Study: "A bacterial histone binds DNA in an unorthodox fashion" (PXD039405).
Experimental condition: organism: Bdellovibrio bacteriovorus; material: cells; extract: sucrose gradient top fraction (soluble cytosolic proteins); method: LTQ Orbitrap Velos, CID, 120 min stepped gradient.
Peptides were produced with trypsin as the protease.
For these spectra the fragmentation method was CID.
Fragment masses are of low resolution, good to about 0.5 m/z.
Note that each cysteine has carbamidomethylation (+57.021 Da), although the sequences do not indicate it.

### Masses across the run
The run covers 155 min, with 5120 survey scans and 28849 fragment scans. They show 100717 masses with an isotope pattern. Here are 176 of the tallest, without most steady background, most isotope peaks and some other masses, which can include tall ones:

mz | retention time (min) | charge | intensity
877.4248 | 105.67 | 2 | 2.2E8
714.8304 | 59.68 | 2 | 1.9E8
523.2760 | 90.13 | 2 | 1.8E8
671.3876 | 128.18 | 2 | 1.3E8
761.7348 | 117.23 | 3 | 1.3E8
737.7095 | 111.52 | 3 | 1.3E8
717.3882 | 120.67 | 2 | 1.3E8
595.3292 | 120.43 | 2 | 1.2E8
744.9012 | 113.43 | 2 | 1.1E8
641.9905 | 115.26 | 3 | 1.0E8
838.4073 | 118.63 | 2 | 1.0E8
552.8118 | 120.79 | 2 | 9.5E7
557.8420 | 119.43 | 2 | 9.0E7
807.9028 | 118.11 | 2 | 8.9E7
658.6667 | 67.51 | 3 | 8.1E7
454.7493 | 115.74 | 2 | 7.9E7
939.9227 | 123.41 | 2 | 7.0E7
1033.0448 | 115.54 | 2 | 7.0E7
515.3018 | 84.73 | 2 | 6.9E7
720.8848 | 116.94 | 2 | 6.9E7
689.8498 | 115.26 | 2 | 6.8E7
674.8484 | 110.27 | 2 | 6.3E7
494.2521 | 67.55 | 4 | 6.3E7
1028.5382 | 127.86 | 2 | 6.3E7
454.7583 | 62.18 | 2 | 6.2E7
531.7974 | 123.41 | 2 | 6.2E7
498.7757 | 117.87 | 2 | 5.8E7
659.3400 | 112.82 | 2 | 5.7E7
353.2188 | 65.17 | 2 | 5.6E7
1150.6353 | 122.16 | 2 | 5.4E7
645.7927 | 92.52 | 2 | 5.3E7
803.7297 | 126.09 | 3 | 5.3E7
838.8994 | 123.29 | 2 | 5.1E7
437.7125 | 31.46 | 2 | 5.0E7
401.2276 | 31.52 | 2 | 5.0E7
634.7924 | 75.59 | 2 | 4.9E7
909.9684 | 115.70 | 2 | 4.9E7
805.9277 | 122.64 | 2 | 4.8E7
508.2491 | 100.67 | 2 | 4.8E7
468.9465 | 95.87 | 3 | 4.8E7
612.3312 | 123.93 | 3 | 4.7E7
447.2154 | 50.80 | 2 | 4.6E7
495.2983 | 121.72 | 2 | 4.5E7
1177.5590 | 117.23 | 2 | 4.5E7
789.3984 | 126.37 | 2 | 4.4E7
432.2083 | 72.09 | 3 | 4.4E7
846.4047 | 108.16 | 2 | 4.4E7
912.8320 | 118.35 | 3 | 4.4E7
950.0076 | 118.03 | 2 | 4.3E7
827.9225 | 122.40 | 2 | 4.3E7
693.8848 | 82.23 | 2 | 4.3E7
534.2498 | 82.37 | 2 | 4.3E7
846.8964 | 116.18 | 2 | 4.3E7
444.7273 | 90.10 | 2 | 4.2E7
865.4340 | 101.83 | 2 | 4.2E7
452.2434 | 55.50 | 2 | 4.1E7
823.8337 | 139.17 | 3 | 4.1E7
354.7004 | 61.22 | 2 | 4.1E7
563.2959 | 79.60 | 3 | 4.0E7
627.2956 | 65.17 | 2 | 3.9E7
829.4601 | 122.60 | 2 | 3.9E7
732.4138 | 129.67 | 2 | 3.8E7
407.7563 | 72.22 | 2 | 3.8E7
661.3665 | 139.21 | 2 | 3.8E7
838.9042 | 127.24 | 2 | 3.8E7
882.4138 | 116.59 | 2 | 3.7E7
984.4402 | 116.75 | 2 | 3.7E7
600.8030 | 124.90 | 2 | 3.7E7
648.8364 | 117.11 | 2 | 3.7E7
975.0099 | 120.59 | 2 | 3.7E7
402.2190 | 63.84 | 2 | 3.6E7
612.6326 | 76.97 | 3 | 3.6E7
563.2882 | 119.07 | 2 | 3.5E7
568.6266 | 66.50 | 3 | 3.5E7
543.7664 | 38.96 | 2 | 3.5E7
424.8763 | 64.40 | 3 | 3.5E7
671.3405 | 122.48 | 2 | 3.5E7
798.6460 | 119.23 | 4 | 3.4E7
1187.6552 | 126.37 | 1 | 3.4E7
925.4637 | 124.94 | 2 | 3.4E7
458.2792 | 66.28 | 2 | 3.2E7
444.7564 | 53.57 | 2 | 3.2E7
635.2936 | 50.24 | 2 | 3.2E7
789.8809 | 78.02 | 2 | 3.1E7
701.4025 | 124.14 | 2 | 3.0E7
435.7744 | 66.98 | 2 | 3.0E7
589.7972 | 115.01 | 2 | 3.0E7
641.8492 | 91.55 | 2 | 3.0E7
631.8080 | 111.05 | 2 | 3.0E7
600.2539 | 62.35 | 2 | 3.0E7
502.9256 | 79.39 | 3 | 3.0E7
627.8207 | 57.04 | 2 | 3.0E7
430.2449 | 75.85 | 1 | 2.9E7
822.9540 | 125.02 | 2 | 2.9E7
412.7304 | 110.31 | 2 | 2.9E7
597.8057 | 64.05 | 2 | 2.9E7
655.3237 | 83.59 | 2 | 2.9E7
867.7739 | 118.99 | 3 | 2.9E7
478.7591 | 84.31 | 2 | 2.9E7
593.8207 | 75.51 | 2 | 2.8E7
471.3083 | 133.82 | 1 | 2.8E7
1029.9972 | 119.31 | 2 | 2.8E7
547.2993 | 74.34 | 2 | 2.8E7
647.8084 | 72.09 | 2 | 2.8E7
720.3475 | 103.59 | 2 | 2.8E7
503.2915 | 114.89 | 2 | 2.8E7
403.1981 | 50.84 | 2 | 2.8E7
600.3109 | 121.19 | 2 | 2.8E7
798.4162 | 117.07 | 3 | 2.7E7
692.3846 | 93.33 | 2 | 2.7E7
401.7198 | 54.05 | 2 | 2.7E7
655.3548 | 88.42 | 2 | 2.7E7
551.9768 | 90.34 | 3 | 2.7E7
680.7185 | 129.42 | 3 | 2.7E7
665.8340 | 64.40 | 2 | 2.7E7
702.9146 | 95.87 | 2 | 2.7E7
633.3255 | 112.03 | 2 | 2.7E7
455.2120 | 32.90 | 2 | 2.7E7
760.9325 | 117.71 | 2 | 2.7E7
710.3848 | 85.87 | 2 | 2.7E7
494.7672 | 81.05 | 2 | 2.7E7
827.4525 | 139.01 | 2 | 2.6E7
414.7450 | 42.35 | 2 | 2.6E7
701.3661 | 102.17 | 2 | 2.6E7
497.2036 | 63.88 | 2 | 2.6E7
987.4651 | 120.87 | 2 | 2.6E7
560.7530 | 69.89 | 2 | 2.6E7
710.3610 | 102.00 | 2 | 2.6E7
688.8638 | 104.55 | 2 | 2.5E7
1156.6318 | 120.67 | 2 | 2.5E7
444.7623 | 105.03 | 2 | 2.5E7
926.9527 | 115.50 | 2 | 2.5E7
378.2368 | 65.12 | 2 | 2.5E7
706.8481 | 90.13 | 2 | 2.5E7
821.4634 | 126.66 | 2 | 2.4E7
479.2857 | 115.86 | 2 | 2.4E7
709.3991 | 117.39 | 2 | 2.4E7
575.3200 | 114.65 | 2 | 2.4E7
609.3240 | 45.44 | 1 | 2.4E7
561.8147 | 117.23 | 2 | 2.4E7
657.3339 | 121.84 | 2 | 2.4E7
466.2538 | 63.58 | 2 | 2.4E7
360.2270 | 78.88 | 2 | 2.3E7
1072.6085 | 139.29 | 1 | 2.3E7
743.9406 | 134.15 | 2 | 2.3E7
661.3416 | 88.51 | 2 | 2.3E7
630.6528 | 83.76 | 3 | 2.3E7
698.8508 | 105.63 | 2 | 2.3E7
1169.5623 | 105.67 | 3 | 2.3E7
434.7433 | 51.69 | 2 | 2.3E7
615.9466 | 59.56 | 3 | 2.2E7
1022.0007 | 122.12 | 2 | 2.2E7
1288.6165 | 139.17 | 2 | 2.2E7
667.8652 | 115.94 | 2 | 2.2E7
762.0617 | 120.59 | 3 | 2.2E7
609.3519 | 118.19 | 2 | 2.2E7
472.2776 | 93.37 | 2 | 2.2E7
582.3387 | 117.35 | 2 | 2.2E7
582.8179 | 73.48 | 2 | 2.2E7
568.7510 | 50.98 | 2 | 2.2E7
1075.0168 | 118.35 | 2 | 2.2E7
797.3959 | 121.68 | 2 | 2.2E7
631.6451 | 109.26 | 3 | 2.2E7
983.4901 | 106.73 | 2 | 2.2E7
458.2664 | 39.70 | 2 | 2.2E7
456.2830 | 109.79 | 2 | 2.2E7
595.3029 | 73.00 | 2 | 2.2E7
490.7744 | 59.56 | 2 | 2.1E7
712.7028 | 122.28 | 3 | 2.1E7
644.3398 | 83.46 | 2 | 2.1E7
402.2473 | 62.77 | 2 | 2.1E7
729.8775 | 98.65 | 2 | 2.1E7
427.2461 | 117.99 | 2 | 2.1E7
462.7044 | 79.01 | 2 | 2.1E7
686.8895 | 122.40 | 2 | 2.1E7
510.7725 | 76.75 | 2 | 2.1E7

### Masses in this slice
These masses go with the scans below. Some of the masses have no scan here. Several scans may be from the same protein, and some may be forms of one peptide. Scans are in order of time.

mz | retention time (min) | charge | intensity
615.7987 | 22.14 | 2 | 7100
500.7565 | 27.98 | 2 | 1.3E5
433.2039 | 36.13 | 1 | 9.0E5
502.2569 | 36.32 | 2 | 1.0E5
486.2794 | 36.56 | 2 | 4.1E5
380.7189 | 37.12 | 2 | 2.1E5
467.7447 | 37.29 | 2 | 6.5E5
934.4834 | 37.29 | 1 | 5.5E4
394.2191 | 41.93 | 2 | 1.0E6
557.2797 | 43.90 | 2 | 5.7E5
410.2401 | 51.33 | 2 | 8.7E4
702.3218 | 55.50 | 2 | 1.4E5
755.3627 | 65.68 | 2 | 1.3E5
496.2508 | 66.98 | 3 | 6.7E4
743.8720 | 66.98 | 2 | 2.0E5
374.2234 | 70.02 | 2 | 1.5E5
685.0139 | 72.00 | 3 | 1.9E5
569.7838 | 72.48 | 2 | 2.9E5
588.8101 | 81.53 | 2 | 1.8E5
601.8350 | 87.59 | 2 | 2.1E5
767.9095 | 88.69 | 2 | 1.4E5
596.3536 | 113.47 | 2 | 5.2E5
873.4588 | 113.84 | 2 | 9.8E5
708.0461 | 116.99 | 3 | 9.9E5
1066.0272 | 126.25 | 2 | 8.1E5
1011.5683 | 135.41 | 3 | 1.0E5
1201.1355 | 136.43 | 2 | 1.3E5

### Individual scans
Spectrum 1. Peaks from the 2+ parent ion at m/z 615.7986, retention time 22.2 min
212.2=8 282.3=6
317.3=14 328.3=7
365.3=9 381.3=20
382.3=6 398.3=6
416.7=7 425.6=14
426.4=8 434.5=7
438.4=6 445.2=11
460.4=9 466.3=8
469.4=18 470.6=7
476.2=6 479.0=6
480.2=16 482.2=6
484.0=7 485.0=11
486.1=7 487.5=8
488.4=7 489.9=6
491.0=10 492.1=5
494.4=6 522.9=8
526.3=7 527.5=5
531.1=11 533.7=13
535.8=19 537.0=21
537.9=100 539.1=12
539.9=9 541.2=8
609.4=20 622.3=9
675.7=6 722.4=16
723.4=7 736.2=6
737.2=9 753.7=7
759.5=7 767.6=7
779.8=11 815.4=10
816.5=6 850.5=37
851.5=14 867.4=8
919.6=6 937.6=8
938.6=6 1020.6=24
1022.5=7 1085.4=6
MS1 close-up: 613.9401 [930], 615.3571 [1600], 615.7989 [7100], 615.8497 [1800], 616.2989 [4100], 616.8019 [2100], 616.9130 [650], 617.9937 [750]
Ion assignments: b3 at 365.3, y3 at 381.3, y3 13C at 382.3, a4 at 466.3, b8++ at 469.4, b4-H2O at 476.2, b4 at 494.4, b5 at 609.4, y5 at 622.3, b6 at 722.4, b6 13C at 723.4, y6 at 737.2, b7 at 850.5, b7 13C at 851.5, b8-H2O at 919.6, b8 at 937.6, b8 13C at 938.6, y8 at 1022.5
Call: AHREDLQSM(+15.99)K (prob. 0.99)
Protein: GTPase HflX (hflX, Q6MIB6)

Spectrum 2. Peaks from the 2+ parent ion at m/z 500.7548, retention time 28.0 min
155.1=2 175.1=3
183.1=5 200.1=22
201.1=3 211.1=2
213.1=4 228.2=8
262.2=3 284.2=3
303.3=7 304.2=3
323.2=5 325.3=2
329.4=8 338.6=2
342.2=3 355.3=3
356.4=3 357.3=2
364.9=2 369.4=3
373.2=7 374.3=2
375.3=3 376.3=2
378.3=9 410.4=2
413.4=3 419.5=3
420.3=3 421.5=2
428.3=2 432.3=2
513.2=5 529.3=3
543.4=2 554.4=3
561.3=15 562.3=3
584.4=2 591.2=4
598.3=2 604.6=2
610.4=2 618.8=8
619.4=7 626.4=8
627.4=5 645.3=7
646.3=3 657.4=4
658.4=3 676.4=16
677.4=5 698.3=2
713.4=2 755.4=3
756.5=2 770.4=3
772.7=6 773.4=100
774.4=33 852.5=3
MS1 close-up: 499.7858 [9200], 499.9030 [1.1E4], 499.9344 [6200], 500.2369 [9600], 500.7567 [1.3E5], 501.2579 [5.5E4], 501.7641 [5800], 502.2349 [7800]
Ion assignments: a2 at 200.1, b2-NH3 at 211.1, b2 at 228.2, y2 at 303.3, y6-H2O++ at 378.3, y3 at 432.3, y4-H2O at 543.4, y4 at 561.3, y4 13C at 562.3, y5 at 676.4, y5 13C at 677.4, b6 at 698.3, y6-H2O at 755.4, y6 at 773.4, y6 13C at 774.4
Call: NLPDEERK (prob. 0.95)
Protein: ABC-type nitrate transporter, ATP-binding protein (nrtC, Q6MLI7)

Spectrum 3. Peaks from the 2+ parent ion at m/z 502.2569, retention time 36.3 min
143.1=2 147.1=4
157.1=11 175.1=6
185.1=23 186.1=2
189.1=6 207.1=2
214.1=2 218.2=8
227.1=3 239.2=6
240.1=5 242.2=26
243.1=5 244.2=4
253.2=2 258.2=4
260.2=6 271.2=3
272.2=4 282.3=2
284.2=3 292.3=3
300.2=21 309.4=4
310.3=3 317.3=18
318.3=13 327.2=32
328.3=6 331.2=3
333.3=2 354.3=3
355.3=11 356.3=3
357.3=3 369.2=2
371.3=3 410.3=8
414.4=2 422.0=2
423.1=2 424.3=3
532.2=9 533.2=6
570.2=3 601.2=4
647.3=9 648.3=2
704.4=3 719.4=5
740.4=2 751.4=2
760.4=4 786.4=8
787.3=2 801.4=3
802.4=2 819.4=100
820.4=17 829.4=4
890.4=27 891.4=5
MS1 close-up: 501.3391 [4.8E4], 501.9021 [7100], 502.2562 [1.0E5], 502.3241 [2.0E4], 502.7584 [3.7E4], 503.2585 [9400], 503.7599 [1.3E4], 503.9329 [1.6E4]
Ion assignments: y1 at 147.1, a2 at 157.1, b2 at 185.1, y2 at 218.2, a3 at 272.2, b3 at 300.2, y3 at 333.3, y6 at 647.3, y6 13C at 648.3, y7 at 704.4, b8 at 786.4, b8 13C at 787.3, y8-H2O at 801.4, y8 at 819.4, y8 13C at 820.4, a9 at 829.4, y9 at 890.4, y9 13C at 891.4
Call: IADGNVTDAK (prob. 0.99)
Protein: Cell wall surface anchor family protein (Bd2872, Q6MJA9)

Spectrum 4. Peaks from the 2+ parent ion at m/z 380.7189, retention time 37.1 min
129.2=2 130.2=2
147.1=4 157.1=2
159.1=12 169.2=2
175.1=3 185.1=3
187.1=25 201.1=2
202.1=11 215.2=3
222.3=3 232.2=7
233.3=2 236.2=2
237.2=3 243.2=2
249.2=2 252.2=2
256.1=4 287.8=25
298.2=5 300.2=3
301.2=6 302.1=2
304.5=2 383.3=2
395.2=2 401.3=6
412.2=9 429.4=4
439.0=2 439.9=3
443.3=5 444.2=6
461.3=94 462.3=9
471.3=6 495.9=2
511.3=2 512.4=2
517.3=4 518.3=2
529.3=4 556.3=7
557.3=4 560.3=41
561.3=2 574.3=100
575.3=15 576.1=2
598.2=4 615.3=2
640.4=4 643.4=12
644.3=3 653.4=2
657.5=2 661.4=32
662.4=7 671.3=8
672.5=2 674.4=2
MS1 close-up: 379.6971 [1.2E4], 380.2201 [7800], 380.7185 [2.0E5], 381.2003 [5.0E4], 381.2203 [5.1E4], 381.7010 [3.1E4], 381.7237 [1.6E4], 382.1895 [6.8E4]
Ion assignments: a2 at 159.1, y1 at 175.1, b2 at 187.1, y2-NH3 at 215.2, y2 at 232.2, y5++ at 287.8, b3 at 300.2, b4 at 401.3, y4-H2O at 443.3, y4-NH3 at 444.2, y4 at 461.3, y4 13C at 462.3, b5-H2O at 511.3, b5 at 529.3, y5-H2O at 556.3, y5 at 574.3, y5 13C at 575.3, y6-H2O at 643.4, y6 at 661.4, y6 13C at 662.4
Call: VSLTQGR (prob. 0.99)
Protein: DUF4097 domain-containing protein (Bd2093, Q6MLC0)

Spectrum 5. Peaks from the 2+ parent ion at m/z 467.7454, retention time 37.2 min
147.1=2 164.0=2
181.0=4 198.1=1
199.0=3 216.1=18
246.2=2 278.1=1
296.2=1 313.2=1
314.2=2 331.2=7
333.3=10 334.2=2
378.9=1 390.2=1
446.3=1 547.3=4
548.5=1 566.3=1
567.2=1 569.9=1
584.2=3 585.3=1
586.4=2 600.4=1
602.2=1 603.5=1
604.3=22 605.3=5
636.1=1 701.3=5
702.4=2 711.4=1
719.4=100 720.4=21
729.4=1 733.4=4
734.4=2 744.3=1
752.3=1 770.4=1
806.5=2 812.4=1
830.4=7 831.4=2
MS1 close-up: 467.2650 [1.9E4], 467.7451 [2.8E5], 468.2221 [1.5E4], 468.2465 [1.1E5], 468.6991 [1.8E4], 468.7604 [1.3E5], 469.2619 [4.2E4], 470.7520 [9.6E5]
Ion assignments: y1 at 147.1, b2-NH3 at 199.0, b2 at 216.1, b3-NH3 at 314.2, b3 at 331.2, y3 at 333.3, y5 at 547.3, y5 13C at 548.5, b6-H2O at 584.2, y6 at 604.3, y6 13C at 605.3, y7-H2O at 701.3, y7 at 719.4, y7 13C at 720.4, y8-NH3 at 830.4, y8-NH3 13C at 831.4
Call: SQDGTISVK (prob. 0.99)
Protein: DUF4097 domain-containing protein (Bd2093, Q6MLC0)

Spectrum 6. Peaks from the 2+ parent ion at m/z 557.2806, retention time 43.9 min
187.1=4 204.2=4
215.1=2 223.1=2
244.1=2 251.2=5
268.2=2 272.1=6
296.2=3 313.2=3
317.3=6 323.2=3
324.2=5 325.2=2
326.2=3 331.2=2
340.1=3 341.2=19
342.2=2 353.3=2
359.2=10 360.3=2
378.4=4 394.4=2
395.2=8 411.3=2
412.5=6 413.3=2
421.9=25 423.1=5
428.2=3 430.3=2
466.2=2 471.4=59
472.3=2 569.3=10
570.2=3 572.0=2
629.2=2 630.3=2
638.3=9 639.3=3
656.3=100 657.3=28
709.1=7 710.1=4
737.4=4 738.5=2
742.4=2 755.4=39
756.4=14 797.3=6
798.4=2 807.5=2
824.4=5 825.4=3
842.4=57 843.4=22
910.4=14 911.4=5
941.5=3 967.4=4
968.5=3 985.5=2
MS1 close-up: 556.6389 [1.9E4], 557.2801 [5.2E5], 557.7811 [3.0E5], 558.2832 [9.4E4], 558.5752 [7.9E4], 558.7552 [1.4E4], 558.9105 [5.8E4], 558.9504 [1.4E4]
Ion assignments: y2-NH3 at 187.1, y2 at 204.2, a3 at 244.1, b3 at 272.1, y3 at 317.3, b4-H2O at 341.2, b4 at 359.2, b4 13C at 360.3, y8++ at 421.9, y9++ at 471.4, y5 at 569.3, y5 13C at 570.2, y6-H2O at 638.3, y6 at 656.3, y6 13C at 657.3, y7-H2O at 737.4, y7-H2O 13C at 738.5, y7 at 755.4, y7 13C at 756.4, b8 at 797.3, b8 13C at 798.4, y8-H2O at 824.4, y8 at 842.4, y8 13C at 843.4, b9 at 910.4, b9 13C at 911.4, y9 at 941.5, b10 at 967.4, b10 13C at 968.5
Call: GDVSVSDHLGK (prob. 0.99)
Protein: DUF4097 domain-containing protein (Bd2093, Q6MLC0)

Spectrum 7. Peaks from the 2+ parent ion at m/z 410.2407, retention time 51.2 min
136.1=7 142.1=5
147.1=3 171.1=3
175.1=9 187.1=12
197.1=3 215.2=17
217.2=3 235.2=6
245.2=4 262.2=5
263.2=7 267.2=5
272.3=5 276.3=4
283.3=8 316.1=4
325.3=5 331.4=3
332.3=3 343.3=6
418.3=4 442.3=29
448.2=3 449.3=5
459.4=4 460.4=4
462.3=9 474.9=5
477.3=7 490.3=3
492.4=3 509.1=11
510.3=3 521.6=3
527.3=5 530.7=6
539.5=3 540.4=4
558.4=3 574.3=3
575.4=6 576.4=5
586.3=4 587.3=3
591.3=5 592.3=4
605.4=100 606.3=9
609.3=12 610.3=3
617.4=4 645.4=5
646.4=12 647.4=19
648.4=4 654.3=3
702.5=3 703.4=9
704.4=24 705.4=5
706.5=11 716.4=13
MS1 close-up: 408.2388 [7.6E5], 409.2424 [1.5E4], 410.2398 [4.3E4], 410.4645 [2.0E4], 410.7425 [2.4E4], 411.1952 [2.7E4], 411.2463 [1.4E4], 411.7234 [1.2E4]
Ion assignments: Imm-Y at 136.1, y1 at 175.1, a2 at 187.1, b2-H2O at 197.1, b2 at 215.2, y2 at 272.3, y3 at 343.3, y4 at 442.3, b4 at 477.3, y5 at 605.4, y5 13C at 606.3, b6 at 645.4, y6 at 706.5
Call: LTYVAPR (prob. 0.99)
Protein: GTPase HflX (hflX, Q6MIB6)

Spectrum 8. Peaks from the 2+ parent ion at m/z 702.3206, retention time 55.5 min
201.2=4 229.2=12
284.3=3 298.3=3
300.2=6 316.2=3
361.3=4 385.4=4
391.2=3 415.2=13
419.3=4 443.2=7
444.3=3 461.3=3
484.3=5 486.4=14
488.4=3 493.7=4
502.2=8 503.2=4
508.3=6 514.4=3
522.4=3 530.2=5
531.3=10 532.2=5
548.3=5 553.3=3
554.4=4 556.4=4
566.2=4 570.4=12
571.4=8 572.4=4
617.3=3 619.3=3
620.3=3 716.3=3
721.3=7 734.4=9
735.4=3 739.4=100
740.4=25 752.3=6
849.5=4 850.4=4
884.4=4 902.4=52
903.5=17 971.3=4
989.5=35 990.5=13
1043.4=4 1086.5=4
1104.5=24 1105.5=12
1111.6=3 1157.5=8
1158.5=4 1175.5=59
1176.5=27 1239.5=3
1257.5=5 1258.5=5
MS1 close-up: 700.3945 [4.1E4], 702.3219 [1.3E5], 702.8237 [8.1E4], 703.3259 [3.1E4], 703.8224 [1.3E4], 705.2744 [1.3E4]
Ion assignments: a2 at 201.2, b2 at 229.2, b3 at 300.2, y3 at 361.3, b4 at 415.2, b5-H2O at 484.3, y9-H2O++ at 486.4, b5 at 502.2, b5 13C at 503.2, y4 at 508.3, y7-H2O at 721.3, b7-H2O at 734.4, b7-H2O 13C at 735.4, y7 at 739.4, y7 13C at 740.4, b7 at 752.3, y8-H2O at 884.4, y8 at 902.4, y8 13C at 903.5, y9 at 989.5, y9 13C at 990.5, b10 at 1043.4, y10-H2O at 1086.5, y10 at 1104.5, y10 13C at 1105.5, y11-H2O at 1157.5, y11 at 1175.5, y11 13C at 1176.5, b12-H2O at 1239.5, b12 at 1257.5, b12 13C at 1258.5
Call: VEADSYSGSM(+15.99)TLK (prob. 0.99)
Protein: DUF4097 domain-containing protein (Bd2093, Q6MLC0)

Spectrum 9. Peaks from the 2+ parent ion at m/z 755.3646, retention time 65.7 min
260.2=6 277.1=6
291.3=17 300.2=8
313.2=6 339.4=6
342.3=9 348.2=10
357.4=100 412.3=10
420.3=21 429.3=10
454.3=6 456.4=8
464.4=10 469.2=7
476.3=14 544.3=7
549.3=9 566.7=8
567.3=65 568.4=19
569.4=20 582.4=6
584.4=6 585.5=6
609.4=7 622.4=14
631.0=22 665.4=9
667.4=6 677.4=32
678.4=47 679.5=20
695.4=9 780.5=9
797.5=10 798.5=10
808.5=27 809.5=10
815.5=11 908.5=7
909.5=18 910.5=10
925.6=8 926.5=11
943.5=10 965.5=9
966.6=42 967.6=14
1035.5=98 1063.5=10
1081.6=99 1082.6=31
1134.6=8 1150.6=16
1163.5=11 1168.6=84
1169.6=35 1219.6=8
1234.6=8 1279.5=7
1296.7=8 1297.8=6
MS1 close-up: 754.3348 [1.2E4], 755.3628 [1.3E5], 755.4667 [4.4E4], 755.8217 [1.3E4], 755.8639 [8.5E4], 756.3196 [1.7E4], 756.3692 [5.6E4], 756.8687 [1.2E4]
Ion assignments: y3 at 291.3, b3 at 342.3, b4-NH3 at 412.3, y4 at 420.3, b4 at 429.3, b5 at 544.3, y5-H2O at 549.3, y5 at 567.3, y5 13C at 568.4, b6-NH3 at 584.4, y6-H2O at 677.4, y6-NH3 at 678.4, y6-NH3 13C at 679.5, y6 at 695.4, b8-H2O at 797.5, y7 at 808.5, y7 13C at 809.5, b8 at 815.5, y8 at 909.5, y8 13C at 910.5, b9-H2O at 925.6, b9-NH3 at 926.5, b9 at 943.5, y9 at 966.6, y9 13C at 967.6, y10 at 1081.6, y10 13C at 1082.6, y11-H2O at 1150.6, y11 at 1168.6, y11 13C at 1169.6, b11 at 1219.6, y12 at 1296.7, y12 13C at 1297.8
Call: VNQSN(+0.98)GTIQFESGK (prob. 0.99)
Protein: DUF4097 domain-containing protein (Bd2093, Q6MLC0)

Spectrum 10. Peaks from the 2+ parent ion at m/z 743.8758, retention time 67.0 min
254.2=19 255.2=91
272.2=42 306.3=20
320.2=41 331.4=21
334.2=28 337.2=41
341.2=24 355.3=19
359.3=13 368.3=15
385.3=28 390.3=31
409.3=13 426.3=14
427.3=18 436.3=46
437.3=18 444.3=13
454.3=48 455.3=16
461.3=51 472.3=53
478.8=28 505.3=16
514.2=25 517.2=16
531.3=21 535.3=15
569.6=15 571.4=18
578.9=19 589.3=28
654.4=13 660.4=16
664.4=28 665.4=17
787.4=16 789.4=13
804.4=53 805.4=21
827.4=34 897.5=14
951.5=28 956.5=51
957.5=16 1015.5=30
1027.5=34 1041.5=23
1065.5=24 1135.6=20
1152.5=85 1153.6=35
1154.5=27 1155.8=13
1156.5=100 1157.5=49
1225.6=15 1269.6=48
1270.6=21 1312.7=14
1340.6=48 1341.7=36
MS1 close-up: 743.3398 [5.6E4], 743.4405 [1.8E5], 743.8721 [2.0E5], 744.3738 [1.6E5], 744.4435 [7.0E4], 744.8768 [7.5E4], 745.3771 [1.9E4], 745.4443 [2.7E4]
Ion assignments: b2-H2O at 254.2, b2-NH3 at 255.2, b2 at 272.2, y3 at 331.4, b3-NH3 at 368.3, b3 at 385.3, a4 at 444.3, b4-H2O at 454.3, b4 at 472.3, b8++ at 478.8, y5 at 531.3, b10++ at 578.9, y6 at 660.4, y7 at 789.4, b7 at 827.4, b8 at 956.5, b8 13C at 957.5, y9 at 1015.5, b9 at 1027.5, b10 at 1156.5, b10 13C at 1157.5, b11 at 1269.6, b11 13C at 1270.6, a12 at 1312.7, b12 at 1340.6, b12 13C at 1341.7
Call: DRLSPEEEAELAK (prob. 0.99)
Protein: GTPase HflX (hflX, Q6MIB6)

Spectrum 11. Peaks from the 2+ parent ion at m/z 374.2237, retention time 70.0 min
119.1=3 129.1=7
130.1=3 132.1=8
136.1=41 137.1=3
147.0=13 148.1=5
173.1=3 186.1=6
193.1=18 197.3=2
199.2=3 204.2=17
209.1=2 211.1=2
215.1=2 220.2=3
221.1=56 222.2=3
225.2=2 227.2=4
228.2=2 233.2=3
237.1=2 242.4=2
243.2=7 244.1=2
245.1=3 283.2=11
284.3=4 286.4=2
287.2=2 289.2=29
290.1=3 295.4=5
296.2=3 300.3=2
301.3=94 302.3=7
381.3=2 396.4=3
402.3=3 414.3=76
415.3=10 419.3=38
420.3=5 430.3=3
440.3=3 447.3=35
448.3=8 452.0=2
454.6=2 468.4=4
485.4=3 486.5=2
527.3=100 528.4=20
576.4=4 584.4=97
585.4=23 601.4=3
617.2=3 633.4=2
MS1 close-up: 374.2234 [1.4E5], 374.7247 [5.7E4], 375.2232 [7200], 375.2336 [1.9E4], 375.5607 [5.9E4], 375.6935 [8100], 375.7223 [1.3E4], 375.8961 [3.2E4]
Ion assignments: y1-H2O at 129.1, y1 at 147.0, y2-H2O at 186.1, a2 at 193.1, y2 at 204.2, b2 at 221.1, y3-H2O at 283.2, y3 at 301.3, y4 at 414.3, y4 13C at 415.3, b4 at 447.3, b4 13C at 448.3, y5 at 527.3, y5 13C at 528.4, y6 at 584.4, y6 13C at 585.4, b6 at 601.4
Call: YGLIPGK (prob. 0.99)
Protein: GTPase HflX (hflX, Q6MIB6)

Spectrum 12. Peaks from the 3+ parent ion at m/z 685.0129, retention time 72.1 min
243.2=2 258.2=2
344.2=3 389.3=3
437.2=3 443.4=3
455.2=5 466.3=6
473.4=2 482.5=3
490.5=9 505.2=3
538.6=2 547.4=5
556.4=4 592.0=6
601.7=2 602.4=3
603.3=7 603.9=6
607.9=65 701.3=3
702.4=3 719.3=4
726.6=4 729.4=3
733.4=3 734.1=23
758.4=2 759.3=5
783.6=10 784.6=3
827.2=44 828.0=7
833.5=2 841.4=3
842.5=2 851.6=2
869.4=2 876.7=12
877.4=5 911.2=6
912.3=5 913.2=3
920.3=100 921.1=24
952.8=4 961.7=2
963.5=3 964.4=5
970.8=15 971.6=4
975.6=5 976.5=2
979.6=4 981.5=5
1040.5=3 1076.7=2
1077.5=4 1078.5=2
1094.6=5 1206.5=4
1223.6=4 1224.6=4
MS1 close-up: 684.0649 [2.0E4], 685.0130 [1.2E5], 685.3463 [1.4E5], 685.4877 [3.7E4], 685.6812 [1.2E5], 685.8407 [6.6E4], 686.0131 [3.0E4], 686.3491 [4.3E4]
Ion assignments: y4 at 466.3, y12++ at 556.4, y13++ at 592.0, b6 at 602.4, b7 at 701.3, y16++ at 726.6, y17++ at 783.6, y18++ at 827.2, y8 at 841.4, y8 13C at 842.5, y19++ at 876.7, y20++ at 920.3, y21++ at 970.8, y11 at 1040.5
Call: ITSVSNVAVAAGAACGGTPHGR (prob. 0.99)
Protein: Cell wall surface anchor family protein (Bd2872, Q6MJA9)

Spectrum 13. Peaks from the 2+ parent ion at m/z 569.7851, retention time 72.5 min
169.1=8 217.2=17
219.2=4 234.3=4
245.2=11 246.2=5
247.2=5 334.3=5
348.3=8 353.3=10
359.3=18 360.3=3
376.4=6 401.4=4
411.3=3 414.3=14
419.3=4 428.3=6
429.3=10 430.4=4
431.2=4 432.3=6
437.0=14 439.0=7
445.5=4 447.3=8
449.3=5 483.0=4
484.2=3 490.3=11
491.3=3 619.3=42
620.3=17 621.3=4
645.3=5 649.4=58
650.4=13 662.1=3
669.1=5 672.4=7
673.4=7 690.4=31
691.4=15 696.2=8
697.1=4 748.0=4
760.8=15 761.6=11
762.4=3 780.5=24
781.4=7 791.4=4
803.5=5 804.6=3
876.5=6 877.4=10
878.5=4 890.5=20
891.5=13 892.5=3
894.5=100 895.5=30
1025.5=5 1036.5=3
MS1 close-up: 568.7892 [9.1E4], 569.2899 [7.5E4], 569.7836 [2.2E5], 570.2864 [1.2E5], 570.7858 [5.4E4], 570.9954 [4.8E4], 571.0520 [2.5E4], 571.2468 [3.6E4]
Ion assignments: a2 or y2-NH3 at 217.2, y2 at 234.3, b2 at 245.2, y3 at 348.3, b3 at 359.3, b3 13C at 360.3, y4-NH3 at 432.3, y4 at 449.3, b4 at 490.3, b4 13C at 491.3, y6 at 649.4, y6 13C at 650.4, b6-H2O at 672.4, b6 at 690.4, b6 13C at 691.4, y7 at 780.5, y7 13C at 781.4, b7 at 791.4, y8-H2O at 876.5, y8-NH3 at 877.4, y8-NH3 13C at 878.5, y8 at 894.5, y8 13C at 895.5, y9 at 1025.5
Call: LMNMSITNSK (prob. 0.99)
Protein: Cell wall surface anchor family protein (Bd2872, Q6MJA9)

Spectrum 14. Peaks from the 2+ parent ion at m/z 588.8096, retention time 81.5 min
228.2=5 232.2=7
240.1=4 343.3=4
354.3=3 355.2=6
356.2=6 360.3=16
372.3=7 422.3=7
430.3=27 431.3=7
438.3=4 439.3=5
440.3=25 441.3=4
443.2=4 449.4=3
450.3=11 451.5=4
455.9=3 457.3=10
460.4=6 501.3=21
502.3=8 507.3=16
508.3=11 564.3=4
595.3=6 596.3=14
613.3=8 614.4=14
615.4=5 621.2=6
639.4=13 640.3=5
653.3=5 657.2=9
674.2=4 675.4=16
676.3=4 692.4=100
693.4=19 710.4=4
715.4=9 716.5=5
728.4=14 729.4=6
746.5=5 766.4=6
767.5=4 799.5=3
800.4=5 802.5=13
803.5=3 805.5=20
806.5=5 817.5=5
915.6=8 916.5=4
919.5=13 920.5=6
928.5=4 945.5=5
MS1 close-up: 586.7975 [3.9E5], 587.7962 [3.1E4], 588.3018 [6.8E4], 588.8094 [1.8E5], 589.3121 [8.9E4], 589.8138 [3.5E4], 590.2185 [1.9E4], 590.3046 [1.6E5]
Ion assignments: y2 at 232.2, b3-H2O at 240.1, y3-NH3 at 343.3, b4-H2O at 354.3, b4-NH3 at 355.2, y3 at 360.3, b4 at 372.3, a5 at 457.3, y4 at 507.3, y5 at 564.3, b6-H2O at 595.3, b6-NH3 at 596.3, b6 at 613.3, b7-NH3 at 653.3, y6-NH3 at 675.4, y6-NH3 13C at 676.3, y6 at 692.4, y6 13C at 693.4, b8-H2O at 799.5, b8-NH3 at 800.4, y7 at 805.5, y7 13C at 806.5, b8 at 817.5, y8 at 919.5, y8 13C at 920.5, b9-NH3 at 928.5, b9 at 945.5
Call: GSLNIQGFQGR (prob. 0.99)
Protein: DUF4097 domain-containing protein (Bd2093, Q6MLC0)

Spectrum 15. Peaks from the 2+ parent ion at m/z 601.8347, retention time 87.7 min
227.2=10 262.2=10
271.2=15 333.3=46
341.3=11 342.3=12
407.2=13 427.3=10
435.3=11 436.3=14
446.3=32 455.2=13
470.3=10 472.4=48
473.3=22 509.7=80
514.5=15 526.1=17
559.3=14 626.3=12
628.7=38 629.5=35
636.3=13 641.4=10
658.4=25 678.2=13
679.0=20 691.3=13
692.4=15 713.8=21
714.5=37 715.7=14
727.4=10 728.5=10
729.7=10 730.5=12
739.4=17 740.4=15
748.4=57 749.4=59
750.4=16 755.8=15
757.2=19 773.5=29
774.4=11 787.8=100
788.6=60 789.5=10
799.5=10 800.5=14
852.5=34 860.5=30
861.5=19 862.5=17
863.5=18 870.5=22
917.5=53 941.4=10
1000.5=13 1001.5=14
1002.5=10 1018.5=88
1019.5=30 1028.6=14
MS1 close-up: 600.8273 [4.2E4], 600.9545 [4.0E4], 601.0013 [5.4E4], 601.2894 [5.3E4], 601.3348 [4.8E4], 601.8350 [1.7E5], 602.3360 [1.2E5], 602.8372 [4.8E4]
Ion assignments: y2 at 262.2, y3 at 333.3, y4 at 446.3, y10++ at 509.7, y5 at 559.3, b7-H2O at 626.3, y6-NH3 at 641.4, y6 at 658.4, b8-H2O at 739.4, y7 at 773.5, y7 13C at 774.4, b9-H2O at 852.5, y8 at 860.5, y8 13C at 861.5, b9 at 870.5, y9 at 917.5, y10-H2O at 1000.5, y10-NH3 at 1001.5, y10-NH3 13C at 1002.5, y10 at 1018.5, y10 13C at 1019.5
Call: ALTGSDVLIADK (prob. 0.99)
Protein: GTPase HflX (hflX, Q6MIB6)

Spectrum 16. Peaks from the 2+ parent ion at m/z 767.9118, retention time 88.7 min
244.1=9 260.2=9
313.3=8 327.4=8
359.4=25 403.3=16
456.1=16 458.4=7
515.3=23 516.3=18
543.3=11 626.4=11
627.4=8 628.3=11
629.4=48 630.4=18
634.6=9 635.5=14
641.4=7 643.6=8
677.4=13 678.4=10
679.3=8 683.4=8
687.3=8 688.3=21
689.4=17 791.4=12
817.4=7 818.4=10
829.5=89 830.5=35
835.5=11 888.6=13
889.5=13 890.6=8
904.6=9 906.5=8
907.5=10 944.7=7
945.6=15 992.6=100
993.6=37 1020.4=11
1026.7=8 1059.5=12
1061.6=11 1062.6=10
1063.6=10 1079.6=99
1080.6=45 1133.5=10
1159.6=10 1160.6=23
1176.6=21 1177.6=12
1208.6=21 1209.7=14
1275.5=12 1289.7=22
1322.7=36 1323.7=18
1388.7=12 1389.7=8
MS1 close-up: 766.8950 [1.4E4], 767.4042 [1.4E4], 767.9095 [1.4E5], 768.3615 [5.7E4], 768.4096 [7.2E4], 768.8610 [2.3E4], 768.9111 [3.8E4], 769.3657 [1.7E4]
Ion assignments: y2 at 260.2, y3 at 359.4, b4 at 456.1, y4 at 458.4, y5 at 515.3, b5 at 543.3, y6 at 629.4, y6 13C at 630.4, y7-NH3 at 683.4, b6-H2O at 688.3, b7-H2O at 817.4, b7-NH3 at 818.4, y8 at 829.5, y8 13C at 830.5, b7 at 835.5, b8 at 906.5, y9 at 992.6, y9 13C at 993.6, b9 at 1020.4, b10-H2O at 1059.5, y10-H2O at 1061.6, y10 at 1079.6, y10 13C at 1080.6, b11-NH3 at 1159.6, b11 at 1176.6, b11 13C at 1177.6, y11 at 1208.6, y11 13C at 1209.7, b12 at 1275.5, y12 at 1322.7, y12 13C at 1323.7, b13 at 1388.7, b13 13C at 1389.7
Call: VLNESYEANGVVLK (prob. 0.99)
Protein: GTPase HflX (hflX, Q6MIB6)

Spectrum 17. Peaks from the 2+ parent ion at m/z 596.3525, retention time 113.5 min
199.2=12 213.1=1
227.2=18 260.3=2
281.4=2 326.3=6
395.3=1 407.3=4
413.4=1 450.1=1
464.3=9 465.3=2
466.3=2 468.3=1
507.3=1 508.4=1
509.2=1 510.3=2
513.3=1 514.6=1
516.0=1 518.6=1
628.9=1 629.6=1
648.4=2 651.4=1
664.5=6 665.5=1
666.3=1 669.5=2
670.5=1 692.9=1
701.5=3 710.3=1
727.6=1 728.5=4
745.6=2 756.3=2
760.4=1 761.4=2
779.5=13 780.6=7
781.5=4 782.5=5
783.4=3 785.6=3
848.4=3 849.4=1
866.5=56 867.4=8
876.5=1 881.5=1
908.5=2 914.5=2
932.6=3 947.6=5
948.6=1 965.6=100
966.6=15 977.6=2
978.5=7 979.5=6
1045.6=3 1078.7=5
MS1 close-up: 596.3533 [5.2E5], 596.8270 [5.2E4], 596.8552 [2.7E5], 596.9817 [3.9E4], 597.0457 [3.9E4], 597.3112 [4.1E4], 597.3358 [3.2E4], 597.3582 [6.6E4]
Ion assignments: a2 at 199.2, b2 at 227.2, b3 at 326.3, y3 at 407.3, y4 at 464.3, y4 13C at 465.3, b5-H2O at 510.3, y6 at 664.5, y6 13C at 665.5, b7 at 728.5, y7-H2O at 761.4, y7 at 779.5, y7 13C at 780.6, b8 at 785.6, y8-H2O at 848.4, y8-H2O 13C at 849.4, y8 at 866.5, y8 13C at 867.4, b9 at 932.6, y9-H2O at 947.6, y9 at 965.6, y9 13C at 966.6, b10 at 1045.6, y10 at 1078.7
Call: ILVSDTVGFIK (prob. 0.99)
Protein: GTPase HflX (hflX, Q6MIB6)

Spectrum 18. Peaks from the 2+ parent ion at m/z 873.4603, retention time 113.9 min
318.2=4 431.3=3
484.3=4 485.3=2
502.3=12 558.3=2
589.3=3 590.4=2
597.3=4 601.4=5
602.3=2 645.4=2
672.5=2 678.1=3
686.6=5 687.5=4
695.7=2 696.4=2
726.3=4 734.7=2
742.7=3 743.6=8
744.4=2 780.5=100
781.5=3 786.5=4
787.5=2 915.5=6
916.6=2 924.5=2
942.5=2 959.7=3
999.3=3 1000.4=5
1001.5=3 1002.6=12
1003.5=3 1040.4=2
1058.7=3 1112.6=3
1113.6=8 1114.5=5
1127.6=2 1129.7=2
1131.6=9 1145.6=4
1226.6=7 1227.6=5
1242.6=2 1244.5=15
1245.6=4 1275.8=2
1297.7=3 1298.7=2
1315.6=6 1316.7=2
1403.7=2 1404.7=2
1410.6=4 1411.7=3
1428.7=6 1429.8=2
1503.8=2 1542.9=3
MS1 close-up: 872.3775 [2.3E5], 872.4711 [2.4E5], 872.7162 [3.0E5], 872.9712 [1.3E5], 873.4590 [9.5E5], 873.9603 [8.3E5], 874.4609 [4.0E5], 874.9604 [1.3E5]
Ion assignments: y3 at 318.2, y5 or b5 at 502.3, b6-H2O at 597.3, y6 at 601.4, y6 13C at 602.3, y7 at 672.5, b7-H2O at 726.3, b7 at 744.4, y15++ at 780.5, y8 at 786.5, y8 13C at 787.5, y9 at 915.5, y9 13C at 916.6, b9-H2O at 942.5, y10 at 1002.6, y10 13C at 1003.5, y11-H2O at 1113.6, b11-H2O at 1127.6, y11 at 1131.6, b11 at 1145.6, y12 or b12 at 1244.5, b14 at 1428.7, b14 13C at 1429.8
Call: SVPFALESENAVALNGK (prob. 0.99)
Protein: Cell wall surface anchor family protein (Bd2872, Q6MJA9)

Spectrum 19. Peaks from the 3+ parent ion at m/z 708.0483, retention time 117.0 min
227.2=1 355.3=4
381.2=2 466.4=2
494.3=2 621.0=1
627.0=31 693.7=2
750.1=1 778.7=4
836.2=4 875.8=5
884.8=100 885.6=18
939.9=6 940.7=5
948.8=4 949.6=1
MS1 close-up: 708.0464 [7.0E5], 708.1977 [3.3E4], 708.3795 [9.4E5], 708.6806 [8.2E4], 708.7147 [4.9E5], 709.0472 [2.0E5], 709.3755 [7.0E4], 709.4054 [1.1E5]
Ion assignments: b2 at 227.2, b3 at 355.3, y8++ at 466.4, y17-H2O+++ or y17-NH3+++ at 627.0, y14++ at 778.7, y15++ at 836.2, y16++ at 884.8, y17++ at 948.8
Call: IIQPN(+0.98)GLPLEDSHVSFNIK (prob. 0.50); alternatively IIQPNGLPLEDSHVSFN(+0.98)IK (prob. 0.15)
Same sequence; the site is what is uncertain.
Protein: Cell wall surface anchor family protein (Bd2872, Q6MJA9), if the peptide is right

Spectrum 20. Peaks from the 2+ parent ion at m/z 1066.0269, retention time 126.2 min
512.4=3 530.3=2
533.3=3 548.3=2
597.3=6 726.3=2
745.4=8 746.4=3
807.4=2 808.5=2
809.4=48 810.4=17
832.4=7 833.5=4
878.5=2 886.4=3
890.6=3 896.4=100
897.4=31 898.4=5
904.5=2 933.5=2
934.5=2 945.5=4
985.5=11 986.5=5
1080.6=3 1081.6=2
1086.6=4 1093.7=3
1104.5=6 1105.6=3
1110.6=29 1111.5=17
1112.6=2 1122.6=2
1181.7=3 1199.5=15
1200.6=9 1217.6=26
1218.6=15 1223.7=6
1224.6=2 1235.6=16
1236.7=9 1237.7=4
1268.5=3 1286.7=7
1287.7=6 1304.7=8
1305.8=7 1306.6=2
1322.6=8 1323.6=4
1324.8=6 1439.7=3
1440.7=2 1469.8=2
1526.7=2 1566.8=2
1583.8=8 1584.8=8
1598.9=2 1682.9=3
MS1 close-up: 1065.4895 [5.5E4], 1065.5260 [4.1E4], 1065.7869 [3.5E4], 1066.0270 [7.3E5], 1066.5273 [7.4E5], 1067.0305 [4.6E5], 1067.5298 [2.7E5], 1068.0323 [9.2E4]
Ion assignments: b5-H2O at 530.3, y4 at 597.3, y6 at 809.4, y6 13C at 810.4, b9-H2O at 890.6, y7 at 896.4, y7 13C at 897.4, b11-H2O at 1104.5, y9 at 1110.6, y9 13C at 1111.5, b11 at 1122.6, b12-H2O at 1217.6, b12-H2O 13C at 1218.6, y10 at 1223.7, y10 13C at 1224.6, b12 at 1235.6, b12 13C at 1236.7, b13-H2O at 1304.7, b13-H2O 13C at 1305.8, b13 at 1322.6, b13 13C at 1323.6, y11 at 1324.8, y12 at 1439.7, y12 13C at 1440.7, y13 at 1526.7, y14 at 1583.8, y14 13C at 1584.8, y15 at 1682.9
Call: VTFTVGSDTITLSPDFQM(+15.99)R (prob. 0.99)
Protein: Cell wall surface anchor family protein (Bd2872, Q6MJA9)

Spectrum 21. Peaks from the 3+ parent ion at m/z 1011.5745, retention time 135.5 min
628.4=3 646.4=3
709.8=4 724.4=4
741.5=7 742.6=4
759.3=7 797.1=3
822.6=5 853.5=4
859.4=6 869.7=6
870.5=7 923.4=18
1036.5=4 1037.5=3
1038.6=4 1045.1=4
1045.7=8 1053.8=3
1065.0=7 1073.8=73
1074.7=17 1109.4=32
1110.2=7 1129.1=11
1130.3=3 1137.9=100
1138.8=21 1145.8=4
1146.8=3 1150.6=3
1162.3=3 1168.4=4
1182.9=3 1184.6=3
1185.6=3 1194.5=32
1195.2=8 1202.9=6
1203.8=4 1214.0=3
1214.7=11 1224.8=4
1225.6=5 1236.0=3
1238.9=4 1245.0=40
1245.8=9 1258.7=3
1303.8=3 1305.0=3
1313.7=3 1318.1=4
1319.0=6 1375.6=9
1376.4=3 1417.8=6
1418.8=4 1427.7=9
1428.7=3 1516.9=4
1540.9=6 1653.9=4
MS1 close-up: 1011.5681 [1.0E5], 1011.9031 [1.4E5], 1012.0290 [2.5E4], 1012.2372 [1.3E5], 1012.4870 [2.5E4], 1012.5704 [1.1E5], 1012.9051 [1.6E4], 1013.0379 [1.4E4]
Ion assignments: b6-H2O at 628.4, b6 at 646.4, b7-H2O at 741.5, b7-H2O 13C at 742.6, y7 at 822.6, b9-H2O at 869.7, y18++ at 923.4, y21++ at 1073.8, y22++ at 1109.4, y23-H2O++ or y23-NH3++ at 1129.1, y23++ at 1137.9, y10 at 1145.8, y10 13C at 1146.8, y24++ at 1194.5, y11 at 1202.9, y11 13C at 1203.8, y25++ at 1245.0, b13 at 1245.8, y12 at 1303.8, y12 13C at 1305.0, y27++ at 1375.6
Call: GIINFTLGAGEN(+0.98)GATVVNTGPLLAIHQILK (prob. 0.60)
Protein: Cell wall surface anchor family protein (Bd2872, Q6MJA9), if the peptide is right

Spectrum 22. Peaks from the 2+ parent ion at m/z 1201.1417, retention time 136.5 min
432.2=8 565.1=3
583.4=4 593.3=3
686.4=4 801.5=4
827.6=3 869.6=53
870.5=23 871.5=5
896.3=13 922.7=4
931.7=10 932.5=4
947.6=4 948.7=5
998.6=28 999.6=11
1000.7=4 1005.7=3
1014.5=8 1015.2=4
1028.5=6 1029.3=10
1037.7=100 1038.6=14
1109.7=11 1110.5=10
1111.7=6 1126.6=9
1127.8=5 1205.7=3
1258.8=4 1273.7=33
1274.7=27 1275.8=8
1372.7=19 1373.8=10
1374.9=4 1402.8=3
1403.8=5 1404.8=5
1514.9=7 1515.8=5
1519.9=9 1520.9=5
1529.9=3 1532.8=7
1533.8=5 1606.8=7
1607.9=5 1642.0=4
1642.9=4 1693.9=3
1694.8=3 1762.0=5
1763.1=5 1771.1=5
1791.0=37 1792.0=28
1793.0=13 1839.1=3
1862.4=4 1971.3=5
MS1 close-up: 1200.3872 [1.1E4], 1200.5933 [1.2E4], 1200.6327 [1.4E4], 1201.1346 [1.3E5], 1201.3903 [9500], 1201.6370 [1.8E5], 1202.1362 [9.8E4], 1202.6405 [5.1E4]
Ion assignments: y3 at 432.2, a6 at 583.4, b6-H2O at 593.3, y7 at 869.6, y7 13C at 870.5, y15++ at 896.3, y16++ at 931.7, y8 at 998.6, y8 13C at 999.6, y18++ at 1037.7, y9-NH3 at 1109.7, y9 at 1126.6, y9 13C at 1127.8, y10 at 1273.7, y10 13C at 1274.7, y11 at 1372.7, y11 13C at 1373.8, b13 at 1403.8, b13 13C at 1404.8, b14-H2O at 1514.9, y12 at 1519.9, y12 13C at 1520.9, b14 at 1532.8, b14 13C at 1533.8, y13 at 1606.8, y13 13C at 1607.9, y14 at 1693.9, y14 13C at 1694.8, y15 at 1791.0, y15 13C at 1792.0, b17-H2O at 1839.1
Call: LTLPDAPSSFVFQEPNLLAWR (prob. 0.90)
Protein: ABC-type nitrate transporter, ATP-binding protein (nrtC, Q6MLI7)

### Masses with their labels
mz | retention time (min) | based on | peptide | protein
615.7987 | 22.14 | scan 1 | AHREDLQSM(+15.99)K | hflX
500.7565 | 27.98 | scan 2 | NLPDEERK | nrtC
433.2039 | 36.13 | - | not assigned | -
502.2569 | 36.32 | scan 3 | IADGNVTDAK | Cell wall surface anchor family protein (Q6MJA9)
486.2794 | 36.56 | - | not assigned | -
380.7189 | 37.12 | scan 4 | VSLTQGR | DUF4097 domain-containing protein (Q6MLC0)
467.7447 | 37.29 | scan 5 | SQDGTISVK | DUF4097 domain-containing protein (Q6MLC0)
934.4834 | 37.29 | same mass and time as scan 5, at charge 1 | SQDGTISVK | DUF4097 domain-containing protein (Q6MLC0)
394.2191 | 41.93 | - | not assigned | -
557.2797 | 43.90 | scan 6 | GDVSVSDHLGK | DUF4097 domain-containing protein (Q6MLC0)
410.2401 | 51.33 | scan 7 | LTYVAPR | hflX
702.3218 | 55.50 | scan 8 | VEADSYSGSM(+15.99)TLK | DUF4097 domain-containing protein (Q6MLC0)
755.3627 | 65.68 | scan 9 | VNQSN(+0.98)GTIQFESGK | DUF4097 domain-containing protein (Q6MLC0)
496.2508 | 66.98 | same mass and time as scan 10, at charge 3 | DRLSPEEEAELAK | hflX
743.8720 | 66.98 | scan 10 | DRLSPEEEAELAK | hflX
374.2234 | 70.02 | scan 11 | YGLIPGK | hflX
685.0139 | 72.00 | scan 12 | ITSVSNVAVAAGAACGGTPHGR | Cell wall surface anchor family protein (Q6MJA9)
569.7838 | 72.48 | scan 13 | LMNMSITNSK | Cell wall surface anchor family protein (Q6MJA9)
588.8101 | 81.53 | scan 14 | GSLNIQGFQGR | DUF4097 domain-containing protein (Q6MLC0)
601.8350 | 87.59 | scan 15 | ALTGSDVLIADK | hflX
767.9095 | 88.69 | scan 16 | VLNESYEANGVVLK | hflX
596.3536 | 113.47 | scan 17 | ILVSDTVGFIK | hflX
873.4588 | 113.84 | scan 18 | SVPFALESENAVALNGK | Cell wall surface anchor family protein (Q6MJA9)
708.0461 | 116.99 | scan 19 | IIQPN(+0.98)GLPLEDSHVSFNIK (uncertain) | Cell wall surface anchor family protein (Q6MJA9), if the peptide is right
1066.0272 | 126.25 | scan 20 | VTFTVGSDTITLSPDFQM(+15.99)R | Cell wall surface anchor family protein (Q6MJA9)
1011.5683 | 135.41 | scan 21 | GIINFTLGAGEN(+0.98)GATVVNTGPLLAIHQILK (uncertain) | Cell wall surface anchor family protein (Q6MJA9), if the peptide is right
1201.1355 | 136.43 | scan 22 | LTLPDAPSSFVFQEPNLLAWR | nrtC

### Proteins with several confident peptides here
- Scans 1, 7, 10, 11, 15, 16 and 17: 7 peptides of GTPase HflX (hflX, Q6MIB6). These scans cover residues 185-191, 268-279, 299-309, 372-384, 439-452, 455-464 and 467-473 of its 487 residues.
- Scans 2 and 22: 2 peptides of ABC-type nitrate transporter, ATP-binding protein (nrtC, Q6MLI7). These scans cover residues 83-103 and 121-128 of its 266 residues.
- Scans 3, 12, 13, 18 and 20: 5 peptides of Cell wall surface anchor family protein (Bd2872, Q6MJA9). These scans cover residues 142-177, 312-321, 432-441 and 565-586 of its 626 residues. Scans 19 and 21 may belong here too.
- Scans 4, 5, 6, 8, 9 and 14: 6 peptides of DUF4097 domain-containing protein (Bd2093, Q6MLC0). These scans cover residues 136-142, 159-182, 217-241 and 325-333 of its 333 residues.